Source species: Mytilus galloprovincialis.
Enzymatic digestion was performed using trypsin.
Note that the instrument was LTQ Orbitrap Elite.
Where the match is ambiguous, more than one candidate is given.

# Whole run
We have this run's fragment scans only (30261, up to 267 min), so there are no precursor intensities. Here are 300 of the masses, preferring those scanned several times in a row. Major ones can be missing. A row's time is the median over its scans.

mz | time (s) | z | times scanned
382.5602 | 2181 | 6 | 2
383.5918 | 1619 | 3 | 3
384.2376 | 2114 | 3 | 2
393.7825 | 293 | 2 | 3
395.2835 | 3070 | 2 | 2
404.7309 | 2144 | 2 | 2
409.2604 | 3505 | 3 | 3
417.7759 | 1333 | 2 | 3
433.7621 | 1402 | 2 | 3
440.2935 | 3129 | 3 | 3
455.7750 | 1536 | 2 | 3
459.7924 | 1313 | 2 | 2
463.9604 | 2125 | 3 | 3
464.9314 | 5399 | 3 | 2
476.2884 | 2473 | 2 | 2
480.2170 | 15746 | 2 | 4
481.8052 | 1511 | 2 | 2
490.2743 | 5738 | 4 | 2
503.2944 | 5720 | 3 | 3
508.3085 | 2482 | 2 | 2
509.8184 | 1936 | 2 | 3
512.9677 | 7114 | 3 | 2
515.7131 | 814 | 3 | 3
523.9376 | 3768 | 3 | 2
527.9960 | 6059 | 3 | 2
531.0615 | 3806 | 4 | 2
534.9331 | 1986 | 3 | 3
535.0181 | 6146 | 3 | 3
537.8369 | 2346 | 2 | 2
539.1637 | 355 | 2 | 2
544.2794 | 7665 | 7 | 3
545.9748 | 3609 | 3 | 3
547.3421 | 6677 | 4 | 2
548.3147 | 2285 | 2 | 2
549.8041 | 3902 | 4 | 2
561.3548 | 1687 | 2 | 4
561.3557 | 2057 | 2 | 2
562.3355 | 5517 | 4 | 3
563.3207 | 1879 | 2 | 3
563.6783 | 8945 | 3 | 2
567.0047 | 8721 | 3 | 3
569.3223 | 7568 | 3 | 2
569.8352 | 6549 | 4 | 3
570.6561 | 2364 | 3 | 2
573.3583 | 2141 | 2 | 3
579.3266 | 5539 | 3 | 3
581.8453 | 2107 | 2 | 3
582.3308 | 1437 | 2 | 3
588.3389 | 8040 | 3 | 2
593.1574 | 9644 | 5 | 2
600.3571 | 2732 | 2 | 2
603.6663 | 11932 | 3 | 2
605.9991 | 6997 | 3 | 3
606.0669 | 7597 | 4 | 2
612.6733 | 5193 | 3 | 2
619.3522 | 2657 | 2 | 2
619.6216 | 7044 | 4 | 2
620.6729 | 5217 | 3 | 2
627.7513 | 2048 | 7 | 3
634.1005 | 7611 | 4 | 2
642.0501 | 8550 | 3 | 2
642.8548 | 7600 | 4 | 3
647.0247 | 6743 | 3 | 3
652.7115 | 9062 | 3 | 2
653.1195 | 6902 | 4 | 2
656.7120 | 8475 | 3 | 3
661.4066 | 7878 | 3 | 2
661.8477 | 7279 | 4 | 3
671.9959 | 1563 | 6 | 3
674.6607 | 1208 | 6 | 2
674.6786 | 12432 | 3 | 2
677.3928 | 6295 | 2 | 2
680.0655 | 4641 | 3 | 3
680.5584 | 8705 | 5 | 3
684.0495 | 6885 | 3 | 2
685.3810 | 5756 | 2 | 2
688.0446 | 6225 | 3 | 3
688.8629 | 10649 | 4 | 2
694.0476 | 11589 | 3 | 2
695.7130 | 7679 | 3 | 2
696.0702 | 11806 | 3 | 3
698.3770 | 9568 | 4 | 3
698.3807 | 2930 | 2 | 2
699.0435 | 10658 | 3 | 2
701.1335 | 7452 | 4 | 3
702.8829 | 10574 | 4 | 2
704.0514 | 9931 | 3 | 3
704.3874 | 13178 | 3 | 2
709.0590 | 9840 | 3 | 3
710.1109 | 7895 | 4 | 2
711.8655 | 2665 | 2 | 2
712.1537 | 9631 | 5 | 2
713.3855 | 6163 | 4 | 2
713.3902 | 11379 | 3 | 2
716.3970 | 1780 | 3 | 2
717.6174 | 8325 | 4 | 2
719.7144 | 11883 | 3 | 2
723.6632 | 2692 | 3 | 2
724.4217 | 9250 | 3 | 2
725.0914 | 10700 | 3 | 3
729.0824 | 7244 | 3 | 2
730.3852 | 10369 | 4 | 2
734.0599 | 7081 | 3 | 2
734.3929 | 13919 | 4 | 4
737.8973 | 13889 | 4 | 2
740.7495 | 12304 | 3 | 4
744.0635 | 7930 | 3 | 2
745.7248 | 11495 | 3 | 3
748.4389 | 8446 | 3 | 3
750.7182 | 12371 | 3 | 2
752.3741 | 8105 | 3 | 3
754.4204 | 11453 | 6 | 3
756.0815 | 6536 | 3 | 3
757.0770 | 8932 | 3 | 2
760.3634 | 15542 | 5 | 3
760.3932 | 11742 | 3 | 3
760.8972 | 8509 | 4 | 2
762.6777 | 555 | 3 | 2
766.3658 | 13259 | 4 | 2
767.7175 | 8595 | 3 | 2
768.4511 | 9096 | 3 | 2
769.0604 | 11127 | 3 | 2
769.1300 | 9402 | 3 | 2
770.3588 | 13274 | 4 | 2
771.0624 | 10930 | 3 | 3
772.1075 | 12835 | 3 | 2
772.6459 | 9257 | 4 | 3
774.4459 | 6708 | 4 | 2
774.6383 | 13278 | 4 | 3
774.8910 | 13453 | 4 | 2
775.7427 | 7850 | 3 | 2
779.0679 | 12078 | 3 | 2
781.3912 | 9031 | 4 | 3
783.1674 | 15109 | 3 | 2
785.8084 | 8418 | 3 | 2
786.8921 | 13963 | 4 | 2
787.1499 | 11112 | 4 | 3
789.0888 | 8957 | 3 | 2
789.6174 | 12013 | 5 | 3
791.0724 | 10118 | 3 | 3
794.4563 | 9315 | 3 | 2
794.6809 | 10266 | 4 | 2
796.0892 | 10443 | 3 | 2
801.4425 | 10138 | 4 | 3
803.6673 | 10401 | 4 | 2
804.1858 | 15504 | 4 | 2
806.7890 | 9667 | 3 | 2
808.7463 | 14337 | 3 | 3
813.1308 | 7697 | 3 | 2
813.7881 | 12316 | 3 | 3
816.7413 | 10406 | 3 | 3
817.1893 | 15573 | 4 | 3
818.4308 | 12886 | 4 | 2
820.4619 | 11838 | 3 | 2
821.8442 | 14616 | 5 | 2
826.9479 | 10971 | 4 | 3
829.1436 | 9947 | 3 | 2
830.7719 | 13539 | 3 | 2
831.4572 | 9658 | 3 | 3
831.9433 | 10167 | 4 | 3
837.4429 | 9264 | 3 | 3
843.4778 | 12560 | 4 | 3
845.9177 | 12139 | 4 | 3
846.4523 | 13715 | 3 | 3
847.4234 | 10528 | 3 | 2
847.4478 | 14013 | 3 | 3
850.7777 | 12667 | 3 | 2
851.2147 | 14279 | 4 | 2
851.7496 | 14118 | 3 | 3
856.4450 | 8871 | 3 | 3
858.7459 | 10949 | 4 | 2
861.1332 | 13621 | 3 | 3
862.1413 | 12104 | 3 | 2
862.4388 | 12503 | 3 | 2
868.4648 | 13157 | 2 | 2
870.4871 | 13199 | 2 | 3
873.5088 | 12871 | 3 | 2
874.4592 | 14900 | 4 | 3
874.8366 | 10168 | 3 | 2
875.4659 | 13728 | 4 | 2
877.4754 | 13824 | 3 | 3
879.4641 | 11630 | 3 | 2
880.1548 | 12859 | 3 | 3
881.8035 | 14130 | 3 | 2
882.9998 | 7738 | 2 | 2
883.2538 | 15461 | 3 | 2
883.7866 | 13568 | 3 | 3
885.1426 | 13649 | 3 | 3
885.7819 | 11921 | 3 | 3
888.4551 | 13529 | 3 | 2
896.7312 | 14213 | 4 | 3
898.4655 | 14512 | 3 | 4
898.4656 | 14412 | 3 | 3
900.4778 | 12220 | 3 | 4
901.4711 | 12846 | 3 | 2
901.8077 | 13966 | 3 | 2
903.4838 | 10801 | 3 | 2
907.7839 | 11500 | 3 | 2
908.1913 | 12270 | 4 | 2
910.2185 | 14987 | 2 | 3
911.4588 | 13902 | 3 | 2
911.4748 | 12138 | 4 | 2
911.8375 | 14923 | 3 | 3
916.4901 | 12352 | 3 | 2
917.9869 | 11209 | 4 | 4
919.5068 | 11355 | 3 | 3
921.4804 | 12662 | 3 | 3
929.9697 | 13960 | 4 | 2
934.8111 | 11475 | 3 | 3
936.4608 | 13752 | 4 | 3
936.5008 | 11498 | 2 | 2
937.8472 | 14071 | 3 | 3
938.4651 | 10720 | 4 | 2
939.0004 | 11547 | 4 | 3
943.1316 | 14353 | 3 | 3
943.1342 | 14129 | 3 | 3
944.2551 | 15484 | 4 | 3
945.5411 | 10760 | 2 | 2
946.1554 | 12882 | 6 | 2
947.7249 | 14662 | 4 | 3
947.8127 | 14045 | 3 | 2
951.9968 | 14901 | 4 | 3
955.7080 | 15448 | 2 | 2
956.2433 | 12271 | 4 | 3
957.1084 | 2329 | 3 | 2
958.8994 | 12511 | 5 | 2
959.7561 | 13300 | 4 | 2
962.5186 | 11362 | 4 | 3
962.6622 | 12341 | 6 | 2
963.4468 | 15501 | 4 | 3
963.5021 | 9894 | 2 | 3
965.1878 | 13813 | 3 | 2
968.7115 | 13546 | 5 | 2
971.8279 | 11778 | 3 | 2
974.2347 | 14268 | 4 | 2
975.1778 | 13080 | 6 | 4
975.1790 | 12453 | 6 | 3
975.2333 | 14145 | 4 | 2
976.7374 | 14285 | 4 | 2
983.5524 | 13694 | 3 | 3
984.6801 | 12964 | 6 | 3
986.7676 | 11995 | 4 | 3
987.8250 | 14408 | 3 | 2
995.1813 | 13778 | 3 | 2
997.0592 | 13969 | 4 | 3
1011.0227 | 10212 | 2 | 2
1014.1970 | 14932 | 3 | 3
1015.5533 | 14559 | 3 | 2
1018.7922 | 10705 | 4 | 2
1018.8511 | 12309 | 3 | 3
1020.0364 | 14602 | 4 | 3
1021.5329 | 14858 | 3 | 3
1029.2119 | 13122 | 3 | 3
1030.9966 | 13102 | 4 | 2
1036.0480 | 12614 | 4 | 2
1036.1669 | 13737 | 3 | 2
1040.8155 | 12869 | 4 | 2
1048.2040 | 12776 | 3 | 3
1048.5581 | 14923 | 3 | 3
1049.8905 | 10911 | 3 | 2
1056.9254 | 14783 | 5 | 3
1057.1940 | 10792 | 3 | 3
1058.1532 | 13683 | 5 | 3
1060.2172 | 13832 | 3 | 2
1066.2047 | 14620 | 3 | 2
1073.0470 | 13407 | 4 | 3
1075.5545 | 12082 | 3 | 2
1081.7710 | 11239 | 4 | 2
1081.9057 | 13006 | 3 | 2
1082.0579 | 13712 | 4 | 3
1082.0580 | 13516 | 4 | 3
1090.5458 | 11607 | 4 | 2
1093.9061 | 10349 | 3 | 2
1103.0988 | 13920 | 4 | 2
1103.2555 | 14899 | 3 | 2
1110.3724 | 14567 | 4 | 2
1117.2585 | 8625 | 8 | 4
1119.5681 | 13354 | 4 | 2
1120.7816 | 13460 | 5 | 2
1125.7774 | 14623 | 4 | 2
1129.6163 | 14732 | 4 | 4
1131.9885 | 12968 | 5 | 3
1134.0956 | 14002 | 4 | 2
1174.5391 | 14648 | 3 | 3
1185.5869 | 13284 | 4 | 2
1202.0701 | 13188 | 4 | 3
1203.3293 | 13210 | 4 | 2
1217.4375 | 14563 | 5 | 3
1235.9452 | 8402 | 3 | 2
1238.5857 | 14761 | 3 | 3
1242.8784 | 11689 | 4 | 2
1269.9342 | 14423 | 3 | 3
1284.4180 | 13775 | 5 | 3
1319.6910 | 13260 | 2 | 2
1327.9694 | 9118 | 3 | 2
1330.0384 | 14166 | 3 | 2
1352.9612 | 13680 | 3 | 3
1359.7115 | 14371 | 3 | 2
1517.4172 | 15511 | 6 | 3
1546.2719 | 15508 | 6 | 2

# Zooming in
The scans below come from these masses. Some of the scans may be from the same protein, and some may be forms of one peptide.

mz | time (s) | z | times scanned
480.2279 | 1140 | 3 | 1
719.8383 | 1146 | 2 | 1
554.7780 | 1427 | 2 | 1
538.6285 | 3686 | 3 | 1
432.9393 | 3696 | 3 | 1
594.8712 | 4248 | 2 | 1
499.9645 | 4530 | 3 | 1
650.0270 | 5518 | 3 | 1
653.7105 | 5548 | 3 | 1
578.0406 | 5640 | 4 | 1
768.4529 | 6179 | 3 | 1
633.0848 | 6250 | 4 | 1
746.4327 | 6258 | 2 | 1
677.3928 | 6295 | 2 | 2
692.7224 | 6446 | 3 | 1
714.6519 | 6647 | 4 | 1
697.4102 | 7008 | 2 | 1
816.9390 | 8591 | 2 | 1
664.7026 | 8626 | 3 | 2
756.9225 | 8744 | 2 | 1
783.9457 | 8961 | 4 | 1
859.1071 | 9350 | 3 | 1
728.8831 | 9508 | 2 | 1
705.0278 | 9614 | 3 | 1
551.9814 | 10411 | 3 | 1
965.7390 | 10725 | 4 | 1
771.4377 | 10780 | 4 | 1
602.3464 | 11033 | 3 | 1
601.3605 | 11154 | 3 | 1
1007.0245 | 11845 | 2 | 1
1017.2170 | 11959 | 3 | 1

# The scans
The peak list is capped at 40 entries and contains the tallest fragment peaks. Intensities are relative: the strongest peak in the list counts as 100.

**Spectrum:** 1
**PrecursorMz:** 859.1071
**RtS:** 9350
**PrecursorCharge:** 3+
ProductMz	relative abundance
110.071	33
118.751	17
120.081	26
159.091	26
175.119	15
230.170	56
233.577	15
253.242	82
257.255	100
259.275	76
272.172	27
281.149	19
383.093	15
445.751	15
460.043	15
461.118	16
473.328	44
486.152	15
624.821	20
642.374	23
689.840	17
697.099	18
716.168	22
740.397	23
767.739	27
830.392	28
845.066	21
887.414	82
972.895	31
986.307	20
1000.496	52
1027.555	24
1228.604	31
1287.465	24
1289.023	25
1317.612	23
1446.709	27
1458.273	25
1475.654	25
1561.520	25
Top hit: (+229.16)-GGGGGGGSGGGLLDSGFEGLLESRPR [60%]
What each peak is:
- 120.081: F immonium
- 175.119: y1
- 230.170: tag ion
- 272.172: y2
- 740.397: y6-NH3
- 830.392: b10
- 887.414: b11
- 1000.496: b12
- 1228.604: b14

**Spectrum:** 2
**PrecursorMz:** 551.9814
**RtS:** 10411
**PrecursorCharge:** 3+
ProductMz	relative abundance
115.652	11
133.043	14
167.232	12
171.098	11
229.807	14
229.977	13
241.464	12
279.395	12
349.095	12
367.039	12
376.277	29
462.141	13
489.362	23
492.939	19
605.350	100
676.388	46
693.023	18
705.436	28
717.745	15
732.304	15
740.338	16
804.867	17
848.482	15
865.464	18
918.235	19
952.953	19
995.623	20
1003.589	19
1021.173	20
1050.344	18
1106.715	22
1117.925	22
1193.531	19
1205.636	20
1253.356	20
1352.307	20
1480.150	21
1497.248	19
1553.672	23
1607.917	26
Top hit: (+229.16)-LFDAIC(+57.02)SEIK(+229.16) [99%]
What each peak is:
- 133.043: C(cam) immonium
- 376.277: y1
- 489.362: y2
- 605.350: b3
- 676.388: b4
- 705.436: y4
- 865.464: y5

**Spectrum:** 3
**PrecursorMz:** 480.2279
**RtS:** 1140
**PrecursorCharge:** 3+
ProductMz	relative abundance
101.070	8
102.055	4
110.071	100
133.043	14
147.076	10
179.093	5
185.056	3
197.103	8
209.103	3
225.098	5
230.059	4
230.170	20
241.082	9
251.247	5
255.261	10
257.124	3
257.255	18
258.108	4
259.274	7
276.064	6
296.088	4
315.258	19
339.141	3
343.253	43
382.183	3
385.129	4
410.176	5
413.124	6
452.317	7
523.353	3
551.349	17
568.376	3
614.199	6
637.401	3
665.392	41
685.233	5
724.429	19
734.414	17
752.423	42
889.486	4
Top hit: (+229.16)-LHANSHC(+57.02)DQQ [99%]
What each peak is:
- 101.070: Q immonium
- 110.071: H immonium
- 133.043: C(cam) immonium
- 147.076: y1
- 197.103: internal-SH-CO
- 209.103: internal-HA
- 225.098: internal-SH
- 230.170: tag ion
- 257.124: y2-H2O
- 258.108: y2-NH3
- 276.064: internal-C(+57.02)D
- 315.258: a1
- 339.141: internal-NSH
- 343.253: b1
- 385.129: internal-SHC(+57.02)
- 410.176: internal-HANS
- 413.124: internal-HC(+57.02)D
- 452.317: a2
- 523.353: a3
- 551.349: b3
- 637.401: a4
- 665.392: b4
- 724.429: a5
- 734.414: b5-H2O
- 752.423: b5
- 889.486: b6

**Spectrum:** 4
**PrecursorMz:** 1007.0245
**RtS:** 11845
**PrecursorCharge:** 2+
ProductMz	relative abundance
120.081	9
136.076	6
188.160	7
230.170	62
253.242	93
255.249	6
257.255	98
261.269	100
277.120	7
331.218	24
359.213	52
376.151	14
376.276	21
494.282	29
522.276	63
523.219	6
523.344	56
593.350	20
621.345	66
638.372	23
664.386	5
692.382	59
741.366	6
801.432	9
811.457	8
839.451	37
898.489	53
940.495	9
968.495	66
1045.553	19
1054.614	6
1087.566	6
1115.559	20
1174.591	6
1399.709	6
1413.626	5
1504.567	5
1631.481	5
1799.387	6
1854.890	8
Top hit: (+229.16)-EYVAFEFPYDFK(+229.16) [99%]
What each peak is:
- 120.081: F immonium
- 136.076: Y immonium
- 230.170: tag ion
- 277.120: internal-FE
- 331.218: a1
- 359.213: b1
- 376.151: internal-PYD
- 376.276: y1
- 494.282: a2
- 522.276: b2
- 523.219: internal-FPYD
- 523.344: y2
- 593.350: a3
- 621.345: b3
- 638.372: y3
- 664.386: a4
- 692.382: b4
- 801.432: y4
- 811.457: a5
- 839.451: b5
- 898.489: y5
- 940.495: a6
- 968.495: b6
- 1045.553: y6
- 1087.566: a7
- 1115.559: b7
- 1174.591: y7

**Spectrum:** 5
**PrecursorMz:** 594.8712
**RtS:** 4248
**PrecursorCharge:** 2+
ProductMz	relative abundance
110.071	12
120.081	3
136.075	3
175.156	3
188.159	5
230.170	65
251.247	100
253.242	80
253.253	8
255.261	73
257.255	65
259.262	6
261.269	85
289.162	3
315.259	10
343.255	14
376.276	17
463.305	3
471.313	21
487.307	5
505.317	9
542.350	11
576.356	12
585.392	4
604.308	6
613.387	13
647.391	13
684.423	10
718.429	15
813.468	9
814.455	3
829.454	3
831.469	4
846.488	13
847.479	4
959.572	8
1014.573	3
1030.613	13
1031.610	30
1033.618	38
Top hit: (+229.16)-LQAAAEK(+229.16) [99%]
What each peak is:
- 230.170: tag ion
- 315.259: a1
- 343.255: b1
- 376.276: y1
- 471.313: b2
- 487.307: y2-H2O
- 505.317: y2
- 542.350: b3
- 576.356: y3
- 585.392: a4
- 613.387: b4
- 647.391: y4
- 684.423: b5
- 718.429: y5
- 813.468: b6
- 829.454: y6-NH3
- 846.488: y6

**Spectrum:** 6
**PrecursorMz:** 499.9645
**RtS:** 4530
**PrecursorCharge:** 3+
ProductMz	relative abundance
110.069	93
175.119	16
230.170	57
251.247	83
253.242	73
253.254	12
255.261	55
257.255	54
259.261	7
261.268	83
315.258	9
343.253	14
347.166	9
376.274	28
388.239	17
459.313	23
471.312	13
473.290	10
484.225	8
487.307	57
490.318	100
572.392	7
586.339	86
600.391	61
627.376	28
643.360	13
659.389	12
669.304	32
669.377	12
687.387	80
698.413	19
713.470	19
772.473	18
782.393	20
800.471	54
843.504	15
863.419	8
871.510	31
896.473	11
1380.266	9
Top hit: (+229.16)-LQDTLAHNK(+229.16) [99%]
What each peak is:
- 110.069: H immonium
- 230.170: tag ion
- 315.258: a1
- 343.253: b1
- 376.274: y1
- 471.312: b2
- 473.290: y2-NH3
- 490.318: y2
- 586.339: b3
- 627.376: y3
- 659.389: a4
- 669.377: b4-H2O
- 687.387: b4
- 698.413: y4
- 772.473: a5
- 800.471: b5
- 871.510: b6
Probable second peptide in the scan: (+229.16)-GTVIIIANHGDR [z=3] - y1 175.119, y3 347.166, b2 388.239, y4 484.225, b3 487.307, b4 600.391, y6 669.304, b5 713.470, y7 782.393

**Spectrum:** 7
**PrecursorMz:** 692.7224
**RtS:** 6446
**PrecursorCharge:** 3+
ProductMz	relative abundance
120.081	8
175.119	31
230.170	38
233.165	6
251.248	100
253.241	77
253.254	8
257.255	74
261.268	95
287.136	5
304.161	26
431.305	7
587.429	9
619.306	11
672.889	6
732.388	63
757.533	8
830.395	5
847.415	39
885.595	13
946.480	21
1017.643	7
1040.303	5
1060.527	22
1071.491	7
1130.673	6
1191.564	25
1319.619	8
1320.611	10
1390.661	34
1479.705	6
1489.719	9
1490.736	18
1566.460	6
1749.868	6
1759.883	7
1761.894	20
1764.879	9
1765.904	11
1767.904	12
Top hit: (+229.16)-K(+229.16)VAQMNVDLSVEER [99%]
What each peak is:
- 175.119: y1
- 230.170: tag ion
- 287.136: y2-NH3
- 304.161: y2
- 587.429: b1
- 619.306: y5
- 672.889: b8^2
- 732.388: y6
- 757.533: b3
- 830.395: y7-NH3
- 847.415: y7
- 885.595: b4
- 946.480: y8
- 1060.527: y9
- 1130.673: b6
- 1191.564: y10
- 1319.619: y11
- 1320.611: y11+i
- 1390.661: y12
- 1489.719: y13

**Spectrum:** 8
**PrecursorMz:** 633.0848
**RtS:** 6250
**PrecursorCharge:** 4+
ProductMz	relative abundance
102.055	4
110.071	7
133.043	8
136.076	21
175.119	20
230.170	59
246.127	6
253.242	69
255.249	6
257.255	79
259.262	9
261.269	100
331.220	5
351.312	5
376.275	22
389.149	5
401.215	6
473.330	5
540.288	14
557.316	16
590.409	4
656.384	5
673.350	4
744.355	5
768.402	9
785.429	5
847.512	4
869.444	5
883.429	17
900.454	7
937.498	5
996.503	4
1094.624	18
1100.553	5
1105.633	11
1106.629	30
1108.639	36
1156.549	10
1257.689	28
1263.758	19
Top hit: (+229.16)-FK(+229.16)SGSEYVC(+57.02)IDEVPERR [99%]
What each peak is:
- 102.055: E immonium
- 133.043: C(cam) immonium
- 136.076: Y immonium
- 175.119: y1
- 230.170: tag ion
- 331.220: y2
- 389.149: internal-C(+57.02)ID
- 540.288: y4-NH3
- 557.316: y4
- 656.384: y5
- 768.402: y6-NH3
- 785.429: y6
- 883.429: y7-NH3
- 900.454: y7
- 996.503: y8-NH3
- 1094.624: b6
- 1156.549: y9-NH3
- 1257.689: b7

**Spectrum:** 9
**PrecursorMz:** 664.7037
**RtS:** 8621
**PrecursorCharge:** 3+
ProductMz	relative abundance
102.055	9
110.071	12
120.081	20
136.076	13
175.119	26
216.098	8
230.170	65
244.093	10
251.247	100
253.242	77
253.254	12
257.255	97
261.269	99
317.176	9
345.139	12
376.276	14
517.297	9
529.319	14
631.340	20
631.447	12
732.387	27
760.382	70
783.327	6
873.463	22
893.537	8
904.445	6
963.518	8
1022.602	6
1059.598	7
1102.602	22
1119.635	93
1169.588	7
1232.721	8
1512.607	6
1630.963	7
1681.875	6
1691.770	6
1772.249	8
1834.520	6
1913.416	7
Top hit: (+229.16)-WTNEIPEFDVK(+229.16)R [99%]
What each peak is:
- 102.055: E immonium
- 120.081: F immonium
- 175.119: y1
- 230.170: tag ion
- 345.139: internal-TNE
- 517.297: b2
- 631.340: b3
- 631.447: y3
- 732.387: a4
- 760.382: b4
- 873.463: b5
- 893.537: y5
- 1102.602: y7-NH3
- 1119.635: y7
- 1232.721: y8

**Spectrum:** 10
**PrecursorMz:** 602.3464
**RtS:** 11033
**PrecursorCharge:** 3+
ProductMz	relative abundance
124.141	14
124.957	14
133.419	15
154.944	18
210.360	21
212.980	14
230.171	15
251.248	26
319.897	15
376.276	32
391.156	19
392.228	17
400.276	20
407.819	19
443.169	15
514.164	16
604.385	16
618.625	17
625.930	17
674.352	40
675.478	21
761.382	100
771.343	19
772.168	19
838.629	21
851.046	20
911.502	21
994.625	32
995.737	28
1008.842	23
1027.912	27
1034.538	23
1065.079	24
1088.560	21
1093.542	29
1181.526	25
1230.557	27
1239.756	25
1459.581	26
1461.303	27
Top hit: (+229.16)-GIC(+57.02)NSVLDILDK(+229.16) [99%]
What each peak is:
- 230.171: tag ion
- 376.276: y1
- 400.276: b2
- 604.385: y3
- 674.352: b4
- 761.382: b5
- 1088.560: b8

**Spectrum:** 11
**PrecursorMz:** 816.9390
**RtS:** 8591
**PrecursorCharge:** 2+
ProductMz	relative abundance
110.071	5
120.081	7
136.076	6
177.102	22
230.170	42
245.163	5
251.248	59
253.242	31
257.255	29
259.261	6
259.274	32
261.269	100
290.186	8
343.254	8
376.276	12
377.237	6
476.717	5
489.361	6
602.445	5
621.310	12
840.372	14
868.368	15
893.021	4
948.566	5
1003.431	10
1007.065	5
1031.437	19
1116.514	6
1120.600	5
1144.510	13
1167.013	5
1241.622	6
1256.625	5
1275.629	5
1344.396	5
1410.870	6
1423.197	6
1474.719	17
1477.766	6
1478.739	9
Top hit: (+229.16)-FEDSC(+57.02)YLIK(+229.16) [99%]
What each peak is:
- 120.081: F immonium
- 136.076: Y immonium
- 230.170: tag ion
- 376.276: y1
- 377.237: b1
- 489.361: y2
- 602.445: y3
- 621.310: b3
- 840.372: a5
- 868.368: b5
- 1031.437: b6
- 1144.510: b7
- 1256.625: y8

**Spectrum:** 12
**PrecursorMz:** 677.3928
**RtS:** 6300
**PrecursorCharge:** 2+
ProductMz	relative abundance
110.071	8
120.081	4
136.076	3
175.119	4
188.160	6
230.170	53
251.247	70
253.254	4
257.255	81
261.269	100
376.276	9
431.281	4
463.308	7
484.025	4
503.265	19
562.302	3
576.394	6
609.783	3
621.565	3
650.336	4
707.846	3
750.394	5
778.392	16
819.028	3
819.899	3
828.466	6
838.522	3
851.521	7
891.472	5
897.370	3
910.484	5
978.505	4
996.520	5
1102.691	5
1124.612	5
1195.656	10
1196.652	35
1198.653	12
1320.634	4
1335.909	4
Top hit: (+229.16)-GTDFQLSK(+229.16) [99%]
What each peak is:
- 120.081: F immonium
- 230.170: tag ion
- 376.276: y1
- 463.308: y2
- 503.265: b3
- 576.394: y3
- 650.336: b4
- 750.394: a5
- 778.392: b5
- 851.521: y5
- 891.472: b6
- 978.505: b7

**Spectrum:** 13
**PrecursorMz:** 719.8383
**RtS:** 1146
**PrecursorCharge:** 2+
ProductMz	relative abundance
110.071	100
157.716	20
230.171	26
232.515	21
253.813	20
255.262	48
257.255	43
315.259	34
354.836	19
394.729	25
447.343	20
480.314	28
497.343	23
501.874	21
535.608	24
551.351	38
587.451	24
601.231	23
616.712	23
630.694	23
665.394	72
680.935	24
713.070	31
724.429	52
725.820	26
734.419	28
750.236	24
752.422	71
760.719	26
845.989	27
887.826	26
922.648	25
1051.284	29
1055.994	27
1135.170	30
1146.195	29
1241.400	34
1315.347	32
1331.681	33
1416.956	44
The same neutral mass as scan 3, in a different charge state and at about the same time. Shared peaks include scan 3's b3, b4 and b5.
Top hit: (+229.16)-LHANSHC(+57.02)DQQ [85%]
What each peak is:
- 110.071: H immonium
- 230.171: tag ion
- 315.259: a1
- 480.314: b2
- 551.351: b3
- 665.394: b4
- 724.429: a5
- 734.419: b5-H2O
- 752.422: b5

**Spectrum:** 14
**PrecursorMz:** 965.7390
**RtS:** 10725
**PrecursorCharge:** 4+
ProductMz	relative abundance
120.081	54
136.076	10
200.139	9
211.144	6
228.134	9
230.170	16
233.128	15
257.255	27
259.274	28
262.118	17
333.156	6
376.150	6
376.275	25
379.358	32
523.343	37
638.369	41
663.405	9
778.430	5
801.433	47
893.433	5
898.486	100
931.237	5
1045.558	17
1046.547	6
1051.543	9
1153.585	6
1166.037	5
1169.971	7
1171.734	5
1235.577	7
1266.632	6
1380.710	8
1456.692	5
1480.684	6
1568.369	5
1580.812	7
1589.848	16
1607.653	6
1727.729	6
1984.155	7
Compared with scan 4, the neutral mass is about 1846.89 Da heavier. Shared peaks include that scan's y1, y2, y3, y4, y5 and y6.
Top hit: FNAADEDK(+229.16)DGALNEK(+229.16)EYVAFEFPYDFK(+229.16) [90%]
What each peak is:
- 120.081: F immonium
- 136.076: Y immonium
- 200.139: internal-LN-CO
- 228.134: internal-LN
- 230.170: tag ion
- 262.118: b2
- 333.156: b3
- 376.150: internal-PYD
- 376.275: y1
- 523.343: y2
- 638.369: y3
- 801.433: y4
- 898.486: y5
- 1045.558: y6
- 1235.577: b9

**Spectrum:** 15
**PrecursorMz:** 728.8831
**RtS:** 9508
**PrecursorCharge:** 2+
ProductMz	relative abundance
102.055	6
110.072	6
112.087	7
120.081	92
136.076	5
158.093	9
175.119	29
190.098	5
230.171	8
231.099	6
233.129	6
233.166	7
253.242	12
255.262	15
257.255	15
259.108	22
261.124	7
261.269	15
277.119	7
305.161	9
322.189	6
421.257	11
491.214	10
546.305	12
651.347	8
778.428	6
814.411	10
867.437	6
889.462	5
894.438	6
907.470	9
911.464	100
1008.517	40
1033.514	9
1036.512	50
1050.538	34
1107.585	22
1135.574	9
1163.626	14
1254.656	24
Top hit: (+42.01)-SFIRPYTEVFR [99%]
What each peak is:
- 102.055: a1
- 112.087: R-NH3 immonium
- 120.081: F immonium
- 136.076: Y immonium
- 158.093: y1-NH3
- 175.119: y1
- 231.099: internal-TE
- 233.129: internal-PY-CO
- 259.108: b2-H2O
- 261.124: internal-PY
- 277.119: b2
- 305.161: y2-NH3
- 322.189: y2
- 421.257: y3
- 491.214: internal-PYTE
- 546.305: b4
- 651.347: y5
- 814.411: y6
- 889.462: b7-H2O
- 894.438: y7-NH3
- 907.470: b7
- 911.464: y7
- 1008.517: a8
- 1036.512: b8
- 1050.538: y8-NH3
- 1107.585: a9
- 1135.574: b9
- 1163.626: y9-NH3

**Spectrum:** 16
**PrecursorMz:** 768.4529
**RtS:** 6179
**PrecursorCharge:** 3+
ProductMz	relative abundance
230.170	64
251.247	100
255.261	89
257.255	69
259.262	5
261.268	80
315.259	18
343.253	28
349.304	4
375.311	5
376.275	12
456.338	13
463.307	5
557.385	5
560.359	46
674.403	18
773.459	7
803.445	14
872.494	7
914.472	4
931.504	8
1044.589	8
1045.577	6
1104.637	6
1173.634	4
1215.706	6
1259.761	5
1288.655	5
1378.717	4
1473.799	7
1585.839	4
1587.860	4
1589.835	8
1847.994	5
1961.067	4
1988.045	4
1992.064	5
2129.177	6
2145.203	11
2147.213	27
Top hit: (+229.16)-IITSEK(+229.16)ELQENPSK(+229.16) [99%]
What each peak is:
- 230.170: tag ion
- 315.259: a1
- 343.253: b1
- 376.275: y1
- 456.338: b2
- 463.307: y2
- 557.385: b3
- 560.359: y3
- 674.403: y4
- 773.459: b5
- 803.445: y5
- 872.494: b11^2
- 914.472: y6-NH3
- 931.504: y6
- 1044.589: y7
- 1173.634: y8
- 1259.761: b7
- 1847.994: y12

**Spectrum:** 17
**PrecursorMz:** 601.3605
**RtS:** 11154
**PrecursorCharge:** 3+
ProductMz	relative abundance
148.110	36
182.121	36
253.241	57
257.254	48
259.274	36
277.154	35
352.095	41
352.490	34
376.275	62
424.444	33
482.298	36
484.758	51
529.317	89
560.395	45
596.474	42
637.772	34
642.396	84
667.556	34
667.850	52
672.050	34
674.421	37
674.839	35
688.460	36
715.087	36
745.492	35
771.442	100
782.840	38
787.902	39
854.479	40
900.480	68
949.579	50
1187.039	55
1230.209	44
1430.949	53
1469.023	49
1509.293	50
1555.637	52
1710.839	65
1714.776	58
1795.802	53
Top hit: (+229.16)-ALDIEETLQAIK(+229.16) [99%]
What each peak is:
- 376.275: y1
- 529.317: b3
- 560.395: y3
- 642.396: b4
- 688.460: y4
- 771.442: b5
- 900.480: b6

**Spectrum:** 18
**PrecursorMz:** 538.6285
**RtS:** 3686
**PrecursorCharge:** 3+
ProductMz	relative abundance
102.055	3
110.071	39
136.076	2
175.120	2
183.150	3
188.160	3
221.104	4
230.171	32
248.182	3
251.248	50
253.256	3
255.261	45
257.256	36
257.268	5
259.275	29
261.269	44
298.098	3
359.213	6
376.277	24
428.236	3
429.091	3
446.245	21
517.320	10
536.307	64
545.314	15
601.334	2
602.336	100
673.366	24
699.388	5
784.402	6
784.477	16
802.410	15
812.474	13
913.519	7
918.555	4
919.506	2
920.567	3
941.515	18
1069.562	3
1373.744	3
Top hit: (+229.16)-ESVGPIEHC(+57.02)K(+229.16) [99%]
What each peak is:
- 102.055: E immonium
- 110.071: H immonium
- 230.171: tag ion
- 298.098: internal-HC(+57.02)
- 359.213: b1
- 376.277: y1
- 428.236: b2-H2O
- 446.245: b2
- 517.320: a3
- 536.307: y2
- 545.314: b3
- 602.336: b4
- 673.366: y3
- 699.388: b5
- 784.402: y4-H2O
- 784.477: a6
- 802.410: y4
- 812.474: b6
- 913.519: a7
- 941.515: b7
- 1069.562: y7

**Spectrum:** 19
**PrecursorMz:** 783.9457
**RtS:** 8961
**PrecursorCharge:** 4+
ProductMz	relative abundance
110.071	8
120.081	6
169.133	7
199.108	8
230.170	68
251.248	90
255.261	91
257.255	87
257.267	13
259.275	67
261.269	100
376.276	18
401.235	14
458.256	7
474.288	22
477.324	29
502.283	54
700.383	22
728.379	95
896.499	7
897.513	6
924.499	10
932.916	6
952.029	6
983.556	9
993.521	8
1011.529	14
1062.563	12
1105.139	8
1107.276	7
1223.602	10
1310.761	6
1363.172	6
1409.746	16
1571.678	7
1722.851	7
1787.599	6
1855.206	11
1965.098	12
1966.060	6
Top hit: (+229.16)-GNTPEPVSPDELK(+229.16)DVFK(+229.16)DTK(+229.16) [90%]
What each peak is:
- 120.081: F immonium
- 230.170: tag ion
- 376.276: y1
- 401.235: b2
- 474.288: a3
- 477.324: y2
- 502.283: b3
- 700.383: a5
- 728.379: b5
- 896.499: a7
- 924.499: b7
- 993.521: b8-H2O
- 1011.529: b8
- 1105.139: y13^2
- 1223.602: b10
- 1310.761: y7

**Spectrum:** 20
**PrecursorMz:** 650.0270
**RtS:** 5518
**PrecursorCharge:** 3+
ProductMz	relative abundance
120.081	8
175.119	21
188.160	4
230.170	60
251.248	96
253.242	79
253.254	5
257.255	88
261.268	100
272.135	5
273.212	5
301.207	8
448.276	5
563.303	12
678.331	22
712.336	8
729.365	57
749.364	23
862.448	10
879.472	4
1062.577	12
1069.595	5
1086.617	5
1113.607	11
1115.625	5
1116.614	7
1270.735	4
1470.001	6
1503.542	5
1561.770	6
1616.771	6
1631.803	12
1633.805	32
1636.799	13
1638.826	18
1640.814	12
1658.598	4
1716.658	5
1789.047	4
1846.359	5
Top hit: (+229.16)-AFDDALK(+229.16)PNSAANR [99%]
What each peak is:
- 120.081: F immonium
- 175.119: y1
- 230.170: tag ion
- 272.135: y2-NH3
- 273.212: a1
- 301.207: b1
- 448.276: b2
- 563.303: b3
- 678.331: b4
- 712.336: y7-NH3
- 729.365: y7
- 749.364: b5
- 862.448: b6
- 1069.595: y8-NH3
- 1086.617: y8
- 1270.735: y10

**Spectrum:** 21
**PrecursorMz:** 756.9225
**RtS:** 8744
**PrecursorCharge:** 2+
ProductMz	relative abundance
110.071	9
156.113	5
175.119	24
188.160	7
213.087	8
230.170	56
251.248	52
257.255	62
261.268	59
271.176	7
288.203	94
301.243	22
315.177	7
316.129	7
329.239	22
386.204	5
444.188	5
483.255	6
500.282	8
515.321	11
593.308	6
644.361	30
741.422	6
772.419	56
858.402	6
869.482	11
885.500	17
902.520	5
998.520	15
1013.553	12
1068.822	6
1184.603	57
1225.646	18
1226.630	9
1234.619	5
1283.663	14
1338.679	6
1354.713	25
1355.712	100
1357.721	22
Top hit: (+229.16)-VWEQLQPDLR [99%]
What each peak is:
- 175.119: y1
- 213.087: internal-PD
- 230.170: tag ion
- 271.176: y2-NH3
- 288.203: y2
- 301.243: a1
- 316.129: internal-WE
- 329.239: b1
- 386.204: y3-NH3
- 444.188: internal-WEQ
- 483.255: y4-NH3
- 500.282: y4
- 515.321: b2
- 644.361: b3
- 741.422: y6
- 772.419: b4
- 869.482: y7
- 885.500: b5
- 998.520: y8
- 1013.553: b6
- 1184.603: y9
- 1225.646: b8

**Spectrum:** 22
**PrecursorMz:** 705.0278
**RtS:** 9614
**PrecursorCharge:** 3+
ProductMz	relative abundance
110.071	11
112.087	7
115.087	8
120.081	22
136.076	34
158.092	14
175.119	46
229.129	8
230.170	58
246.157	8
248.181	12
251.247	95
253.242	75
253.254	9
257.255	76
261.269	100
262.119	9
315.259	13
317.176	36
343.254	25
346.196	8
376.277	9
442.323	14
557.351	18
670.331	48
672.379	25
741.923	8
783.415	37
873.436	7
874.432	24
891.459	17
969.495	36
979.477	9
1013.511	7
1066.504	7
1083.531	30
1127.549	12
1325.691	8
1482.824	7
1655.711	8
Top hit: (+229.16)-LVDDSDRNWLFNYAR [99%]
What each peak is:
- 112.087: R-NH3 immonium
- 120.081: F immonium
- 136.076: Y immonium
- 158.092: y1-NH3
- 175.119: y1
- 229.129: y2-NH3
- 230.170: tag ion
- 246.157: y2
- 262.119: internal-FN
- 315.259: a1
- 343.254: b1
- 442.323: b2
- 557.351: b3
- 670.331: y5
- 672.379: b4
- 783.415: y6
- 874.432: b6
- 969.495: y7
- 1013.511: b7-NH3
- 1066.504: y8-NH3
- 1083.531: y8
- 1127.549: b8-NH3

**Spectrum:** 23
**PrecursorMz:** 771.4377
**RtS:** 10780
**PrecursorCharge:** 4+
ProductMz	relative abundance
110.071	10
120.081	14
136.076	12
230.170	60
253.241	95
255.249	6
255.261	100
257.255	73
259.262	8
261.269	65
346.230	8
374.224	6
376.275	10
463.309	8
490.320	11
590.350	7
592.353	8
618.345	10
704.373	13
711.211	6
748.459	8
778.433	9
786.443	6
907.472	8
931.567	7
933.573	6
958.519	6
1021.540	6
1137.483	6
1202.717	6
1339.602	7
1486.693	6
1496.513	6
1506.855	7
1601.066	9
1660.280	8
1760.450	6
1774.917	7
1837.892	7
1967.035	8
Top hit: (+229.16)-GSPFIK(+229.16)PFEDEIK(+229.16)EWESK(+229.16) [90%]
What each peak is:
- 120.081: F immonium
- 230.170: tag ion
- 346.230: a2
- 374.224: b2
- 376.275: y1
- 463.309: y2
- 590.350: a4
- 592.353: y3
- 618.345: b4
- 778.433: y4
- 907.472: y5
- 1506.855: y8

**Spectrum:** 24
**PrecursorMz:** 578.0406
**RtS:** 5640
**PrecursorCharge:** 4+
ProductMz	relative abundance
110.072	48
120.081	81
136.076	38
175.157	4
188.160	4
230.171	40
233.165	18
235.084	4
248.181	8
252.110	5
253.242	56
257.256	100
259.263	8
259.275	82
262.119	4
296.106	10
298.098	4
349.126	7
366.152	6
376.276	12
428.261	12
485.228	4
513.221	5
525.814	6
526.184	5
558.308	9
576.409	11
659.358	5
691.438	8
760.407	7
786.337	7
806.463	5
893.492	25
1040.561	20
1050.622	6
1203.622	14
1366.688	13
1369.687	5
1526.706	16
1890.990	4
Top hit: LFNNHC(+57.02)YYFSDDK(+229.16)K(+229.16) [50%]
What each peak is:
- 110.072: H immonium
- 120.081: F immonium
- 136.076: Y immonium
- 230.171: tag ion
- 233.165: a2
- 366.152: internal-NNH
- 376.276: y1
- 513.221: internal-FNNH
- 525.814: y5^2
- 526.184: internal-NNHC(+57.02)
- 786.337: b6
- 1050.622: y5

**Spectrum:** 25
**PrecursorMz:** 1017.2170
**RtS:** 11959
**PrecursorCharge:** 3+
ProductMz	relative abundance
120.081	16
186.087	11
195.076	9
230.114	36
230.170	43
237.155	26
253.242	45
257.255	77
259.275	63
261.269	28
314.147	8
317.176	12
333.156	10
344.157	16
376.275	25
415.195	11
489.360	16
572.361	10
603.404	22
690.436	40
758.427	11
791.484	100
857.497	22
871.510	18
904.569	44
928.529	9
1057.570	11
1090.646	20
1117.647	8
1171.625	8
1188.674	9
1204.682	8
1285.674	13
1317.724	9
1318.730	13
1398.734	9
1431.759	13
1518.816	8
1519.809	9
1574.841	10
Top hit: TQNAFLADVK(+229.16)DVAENNWITSNLK(+229.16) [99%]
What each peak is:
- 120.081: F immonium
- 186.087: internal-NA
- 230.114: b2
- 230.170: tag ion
- 314.147: internal-QNA
- 333.156: internal-NAF
- 344.157: b3
- 376.275: y1
- 415.195: b4
- 489.360: y2
- 572.361: internal-DVK(+229.16)
- 603.404: y3
- 690.436: y4
- 791.484: y5
- 904.569: y6
- 1090.646: y7
- 1204.682: y8
- 1318.730: y9
- 1518.816: y11
- 1519.809: y11+i

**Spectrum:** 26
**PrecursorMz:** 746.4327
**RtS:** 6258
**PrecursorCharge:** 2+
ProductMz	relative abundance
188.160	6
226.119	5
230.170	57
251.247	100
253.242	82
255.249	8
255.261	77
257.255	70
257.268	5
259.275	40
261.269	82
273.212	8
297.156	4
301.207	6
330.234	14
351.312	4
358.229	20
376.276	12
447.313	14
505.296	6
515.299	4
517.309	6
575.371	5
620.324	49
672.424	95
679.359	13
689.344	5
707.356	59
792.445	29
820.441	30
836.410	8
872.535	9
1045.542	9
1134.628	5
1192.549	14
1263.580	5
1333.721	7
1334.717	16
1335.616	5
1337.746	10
Top hit: (+229.16)-QFDSIPQAK(+229.16) [99%]
What each peak is:
- 230.170: tag ion
- 297.156: internal-PQA
- 330.234: a1
- 358.229: b1
- 376.276: y1
- 447.313: y2
- 505.296: b2
- 575.371: y3
- 620.324: b3
- 672.424: y4
- 679.359: a4
- 689.344: b4-H2O
- 707.356: b4
- 792.445: a5
- 820.441: b5
- 872.535: y6
- 1045.542: b7
- 1134.628: y8

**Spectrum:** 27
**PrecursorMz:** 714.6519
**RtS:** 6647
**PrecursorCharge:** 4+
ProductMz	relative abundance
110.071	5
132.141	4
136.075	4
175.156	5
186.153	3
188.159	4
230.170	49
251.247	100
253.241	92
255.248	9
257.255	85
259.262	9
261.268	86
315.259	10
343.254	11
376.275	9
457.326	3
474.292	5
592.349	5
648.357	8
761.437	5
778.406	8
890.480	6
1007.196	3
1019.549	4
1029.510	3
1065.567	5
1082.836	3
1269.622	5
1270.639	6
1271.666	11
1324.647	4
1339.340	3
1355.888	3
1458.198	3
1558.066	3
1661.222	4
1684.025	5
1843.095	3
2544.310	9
Top hit: (+229.16)-IMSSLEQK(+229.16)EESK(+229.16)GESEK(+229.16) [90%]
What each peak is:
- 230.170: tag ion
- 315.259: a1
- 343.254: b1
- 376.275: y1
- 474.292: b2
- 592.349: y3
- 648.357: b4
- 761.437: b5
- 778.406: y5
- 890.480: b6

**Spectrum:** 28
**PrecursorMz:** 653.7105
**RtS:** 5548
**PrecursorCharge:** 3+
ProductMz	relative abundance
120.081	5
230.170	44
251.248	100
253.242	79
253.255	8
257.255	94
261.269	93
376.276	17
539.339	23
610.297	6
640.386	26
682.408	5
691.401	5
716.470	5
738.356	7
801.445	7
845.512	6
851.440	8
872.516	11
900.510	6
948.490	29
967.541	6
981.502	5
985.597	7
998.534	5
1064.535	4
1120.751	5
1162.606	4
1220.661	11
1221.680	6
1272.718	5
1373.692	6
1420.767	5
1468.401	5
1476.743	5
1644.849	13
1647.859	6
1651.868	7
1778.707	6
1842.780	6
Top hit: (+229.16)-K(+229.16)EEFGGNVTYK(+229.16) [90%]
What each peak is:
- 120.081: F immonium
- 230.170: tag ion
- 376.276: y1
- 539.339: y2
- 640.386: y3
- 716.470: b2
- 845.512: b3
- 967.541: y7
- 1220.661: b7

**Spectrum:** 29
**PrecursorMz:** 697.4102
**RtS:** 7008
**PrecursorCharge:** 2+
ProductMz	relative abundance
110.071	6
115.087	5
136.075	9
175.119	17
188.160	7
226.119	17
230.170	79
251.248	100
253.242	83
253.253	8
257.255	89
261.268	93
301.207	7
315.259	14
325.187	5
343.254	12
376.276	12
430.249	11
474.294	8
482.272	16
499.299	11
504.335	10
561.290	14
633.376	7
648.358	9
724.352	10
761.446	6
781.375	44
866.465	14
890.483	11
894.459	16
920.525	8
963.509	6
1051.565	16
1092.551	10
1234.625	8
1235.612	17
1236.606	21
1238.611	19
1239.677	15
Against scan 27, the neutral mass is about 1461.77 Da lighter. Shared peaks include scan 27's b1, b2, b4, b5, b6 and y1.
Top hit: (+229.16)-IMSSLEQK(+229.16) [90%]
What each peak is:
- 230.170: tag ion
- 315.259: a1
- 343.254: b1
- 376.276: y1
- 474.294: b2
- 504.335: y2
- 633.376: y3
- 648.358: b4
- 761.446: b5
- 890.483: b6
- 920.525: y6
- 1051.565: y7
Probable second peptide in the scan: (+229.16)-AEMYGIPQVR [z=2] - y1 175.119, b2 430.249, y4 499.299, b3 561.290, b4 724.352, b5 781.375, b6 894.459, y8 963.509, y9 1092.551

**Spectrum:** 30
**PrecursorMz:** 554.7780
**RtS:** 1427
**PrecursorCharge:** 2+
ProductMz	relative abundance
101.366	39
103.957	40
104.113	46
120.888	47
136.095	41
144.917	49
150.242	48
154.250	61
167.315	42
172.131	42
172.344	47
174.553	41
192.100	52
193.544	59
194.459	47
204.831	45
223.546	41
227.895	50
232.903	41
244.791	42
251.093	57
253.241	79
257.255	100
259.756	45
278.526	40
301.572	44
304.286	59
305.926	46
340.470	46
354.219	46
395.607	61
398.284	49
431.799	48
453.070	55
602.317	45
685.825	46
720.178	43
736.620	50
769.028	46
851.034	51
Top hit: unknown

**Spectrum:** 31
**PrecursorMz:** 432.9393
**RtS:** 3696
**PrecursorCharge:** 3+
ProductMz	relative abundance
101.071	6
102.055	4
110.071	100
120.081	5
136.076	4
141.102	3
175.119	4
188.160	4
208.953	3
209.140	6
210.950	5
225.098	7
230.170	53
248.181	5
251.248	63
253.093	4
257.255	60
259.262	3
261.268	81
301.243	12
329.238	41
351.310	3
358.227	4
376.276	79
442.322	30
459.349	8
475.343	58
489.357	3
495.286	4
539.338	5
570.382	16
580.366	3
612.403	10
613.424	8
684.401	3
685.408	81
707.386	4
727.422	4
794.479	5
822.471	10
Top hit: (+229.16)-VIQDHVK(+229.16) [99%]
What each peak is:
- 101.071: Q immonium
- 110.071: H immonium
- 225.098: internal-DH-CO
- 230.170: tag ion
- 253.093: internal-DH
- 301.243: a1
- 329.238: b1
- 376.276: y1
- 442.322: b2
- 475.343: y2
- 570.382: b3
- 612.403: y3
- 685.408: b4
- 727.422: y4
- 822.471: b5

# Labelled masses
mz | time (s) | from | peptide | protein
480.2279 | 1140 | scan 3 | (+229.16)-LHANSHC(+57.02)DQQ | C-type lectin domain-containing protein (A0A8B6DQ42)
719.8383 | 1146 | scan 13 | (+229.16)-LHANSHC(+57.02)DQQ | C-type lectin domain-containing protein (A0A8B6DQ42)
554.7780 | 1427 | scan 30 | not assigned | -
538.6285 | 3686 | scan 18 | (+229.16)-ESVGPIEHC(+57.02)K(+229.16) | Dynein heavy chain, axonemal (A0A8B6BVQ6)
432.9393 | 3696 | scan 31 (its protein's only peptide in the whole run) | (+229.16)-VIQDHVK(+229.16) | NAD-dependent epimerase/dehydratase domain-containing protein (A0A8B6CYG5) (rests on one peptide)
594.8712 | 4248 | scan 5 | (+229.16)-LQAAAEK(+229.16) | Dynein heavy chain, axonemal (A0A8B6BVQ6)
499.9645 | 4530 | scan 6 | (+229.16)-LQDTLAHNK(+229.16) | Dynein heavy chain, axonemal (A0A8B6BVQ6)
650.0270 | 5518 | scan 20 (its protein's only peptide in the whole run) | (+229.16)-AFDDALK(+229.16)PNSAANR | WAPL domain-containing protein (A0A8B6F3G6) (rests on one peptide)
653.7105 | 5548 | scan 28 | (+229.16)-K(+229.16)EEFGGNVTYK(+229.16) | Tyrosine--tRNA ligase (A0A8B6CQ86)
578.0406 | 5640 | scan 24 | LFNNHC(+57.02)YYFSDDK(+229.16)K(+229.16) (uncertain) | C-type lectin domain-containing protein (A0A8B6DQ42), if the peptide is right
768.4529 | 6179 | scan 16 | (+229.16)-IITSEK(+229.16)ELQENPSK(+229.16) | Protein dpy-30 homolog (A0A8B6BZA3)
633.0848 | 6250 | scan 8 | (+229.16)-FK(+229.16)SGSEYVC(+57.02)IDEVPERR | Uncharacterized protein (A0A8B6D8W8)
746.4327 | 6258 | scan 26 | (+229.16)-QFDSIPQAK(+229.16) | Dynein heavy chain, axonemal (A0A8B6BVQ6)
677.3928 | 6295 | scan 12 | (+229.16)-GTDFQLSK(+229.16) | Tyrosine--tRNA ligase (A0A8B6CQ86)
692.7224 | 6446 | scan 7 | (+229.16)-K(+229.16)VAQMNVDLSVEER | 14-3-3 protein epsilon (A0A8B6GKK5)
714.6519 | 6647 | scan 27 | (+229.16)-IMSSLEQK(+229.16)EESK(+229.16)GESEK(+229.16) | 14-3-3 protein epsilon (A0A8B6GKK5)
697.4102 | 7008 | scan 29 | (+229.16)-IMSSLEQK(+229.16) | 14-3-3 protein epsilon (A0A8B6GKK5)
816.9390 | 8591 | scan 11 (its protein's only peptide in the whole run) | (+229.16)-FEDSC(+57.02)YLIK(+229.16) | C-type lectin domain-containing protein (A0A8B6H0Z3) (rests on one peptide)
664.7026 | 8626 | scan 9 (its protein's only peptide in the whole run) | (+229.16)-WTNEIPEFDVK(+229.16)R | Selenoprotein N (A0A8B6GKX8) (rests on one peptide)
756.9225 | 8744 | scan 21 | (+229.16)-VWEQLQPDLR | Tyrosine--tRNA ligase (A0A8B6CQ86)
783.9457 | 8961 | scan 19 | (+229.16)-GNTPEPVSPDELK(+229.16)DVFK(+229.16)DTK(+229.16) | receptor protein-tyrosine kinase (A0A8B6DH21)
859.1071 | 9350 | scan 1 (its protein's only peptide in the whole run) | (+229.16)-GGGGGGGSGGGLLDSGFEGLLESRPR (uncertain) | Centrosome and spindle pole-associated protein 1 (A0A8B6C2U8), if the peptide is right (rests on one peptide)
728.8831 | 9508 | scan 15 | (+42.01)-SFIRPYTEVFR | NADH dehydrogenase [ubiquinone] 1 alpha subcomplex subunit 12 (A0A8B6F1J8)
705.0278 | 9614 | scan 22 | (+229.16)-LVDDSDRNWLFNYAR | Dynein heavy chain, axonemal (A0A8B6BVQ6)
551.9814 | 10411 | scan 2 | (+229.16)-LFDAIC(+57.02)SEIK(+229.16) | Uncharacterized protein (A0A8B6D8W8)
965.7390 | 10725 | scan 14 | FNAADEDK(+229.16)DGALNEK(+229.16)EYVAFEFPYDFK(+229.16) | Reticulocalbin-3 (A0A8B6F3F2)
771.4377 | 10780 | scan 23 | (+229.16)-GSPFIK(+229.16)PFEDEIK(+229.16)EWESK(+229.16) | Dynein heavy chain, axonemal (A0A8B6BVQ6)
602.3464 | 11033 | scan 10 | (+229.16)-GIC(+57.02)NSVLDILDK(+229.16) | 14-3-3 protein epsilon (A0A8B6GKK5)
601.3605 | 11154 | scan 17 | (+229.16)-ALDIEETLQAIK(+229.16) | receptor protein-tyrosine kinase (A0A8B6DH21)
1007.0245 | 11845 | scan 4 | (+229.16)-EYVAFEFPYDFK(+229.16) | Reticulocalbin-3 (A0A8B6F3F2)
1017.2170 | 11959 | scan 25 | TQNAFLADVK(+229.16)DVAENNWITSNLK(+229.16) | C-type lectin domain-containing protein (A0A8B6DQ42)

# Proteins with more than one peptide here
- Scans 2 and 8: 2 peptides of Uncharacterized protein (MGAL_10B064882, A0A8B6D8W8). These scans cover residues 31-40 and 178-194 of its 301 residues.
- Scans 3, 13 and 25: 2 peptides of C-type lectin domain-containing protein (MGAL_10B066371, A0A8B6DQ42). These scans cover residues 78-100 and 175-184 of its 184 residues. Scan 24 may belong here too.
- Scans 4 and 14: 2 peptides of Reticulocalbin-3 (MGAL_10B027368, A0A8B6F3F2). These scans cover residues 175-201 of its 323 residues.
- Scans 5, 6, 18, 22, 23 and 26: 6 peptides of Dynein heavy chain, axonemal (MGAL_10B002920, A0A8B6BVQ6). These scans cover residues 472-481, 718-724, 802-810, 943-960, 2210-2224 and 2839-2847 of its 3340 residues.
- Scans 7, 10, 27 and 29: 4 peptides of 14-3-3 protein epsilon (MGAL_10B038779, A0A8B6GKK5). These scans cover residues 183-196, 216-232 and 249-260 of its 410 residues.
- Scans 12, 21 and 28: 3 peptides of Tyrosine--tRNA ligase (MGAL_10B057028, A0A8B6CQ86). These scans cover residues 123-130, 285-295 and 488-497 of its 529 residues.
- Scans 17 and 19: 2 peptides of receptor protein-tyrosine kinase (MGAL_10B044422, A0A8B6DH21). These scans cover residues 187-206 and 320-331 of its 1050 residues.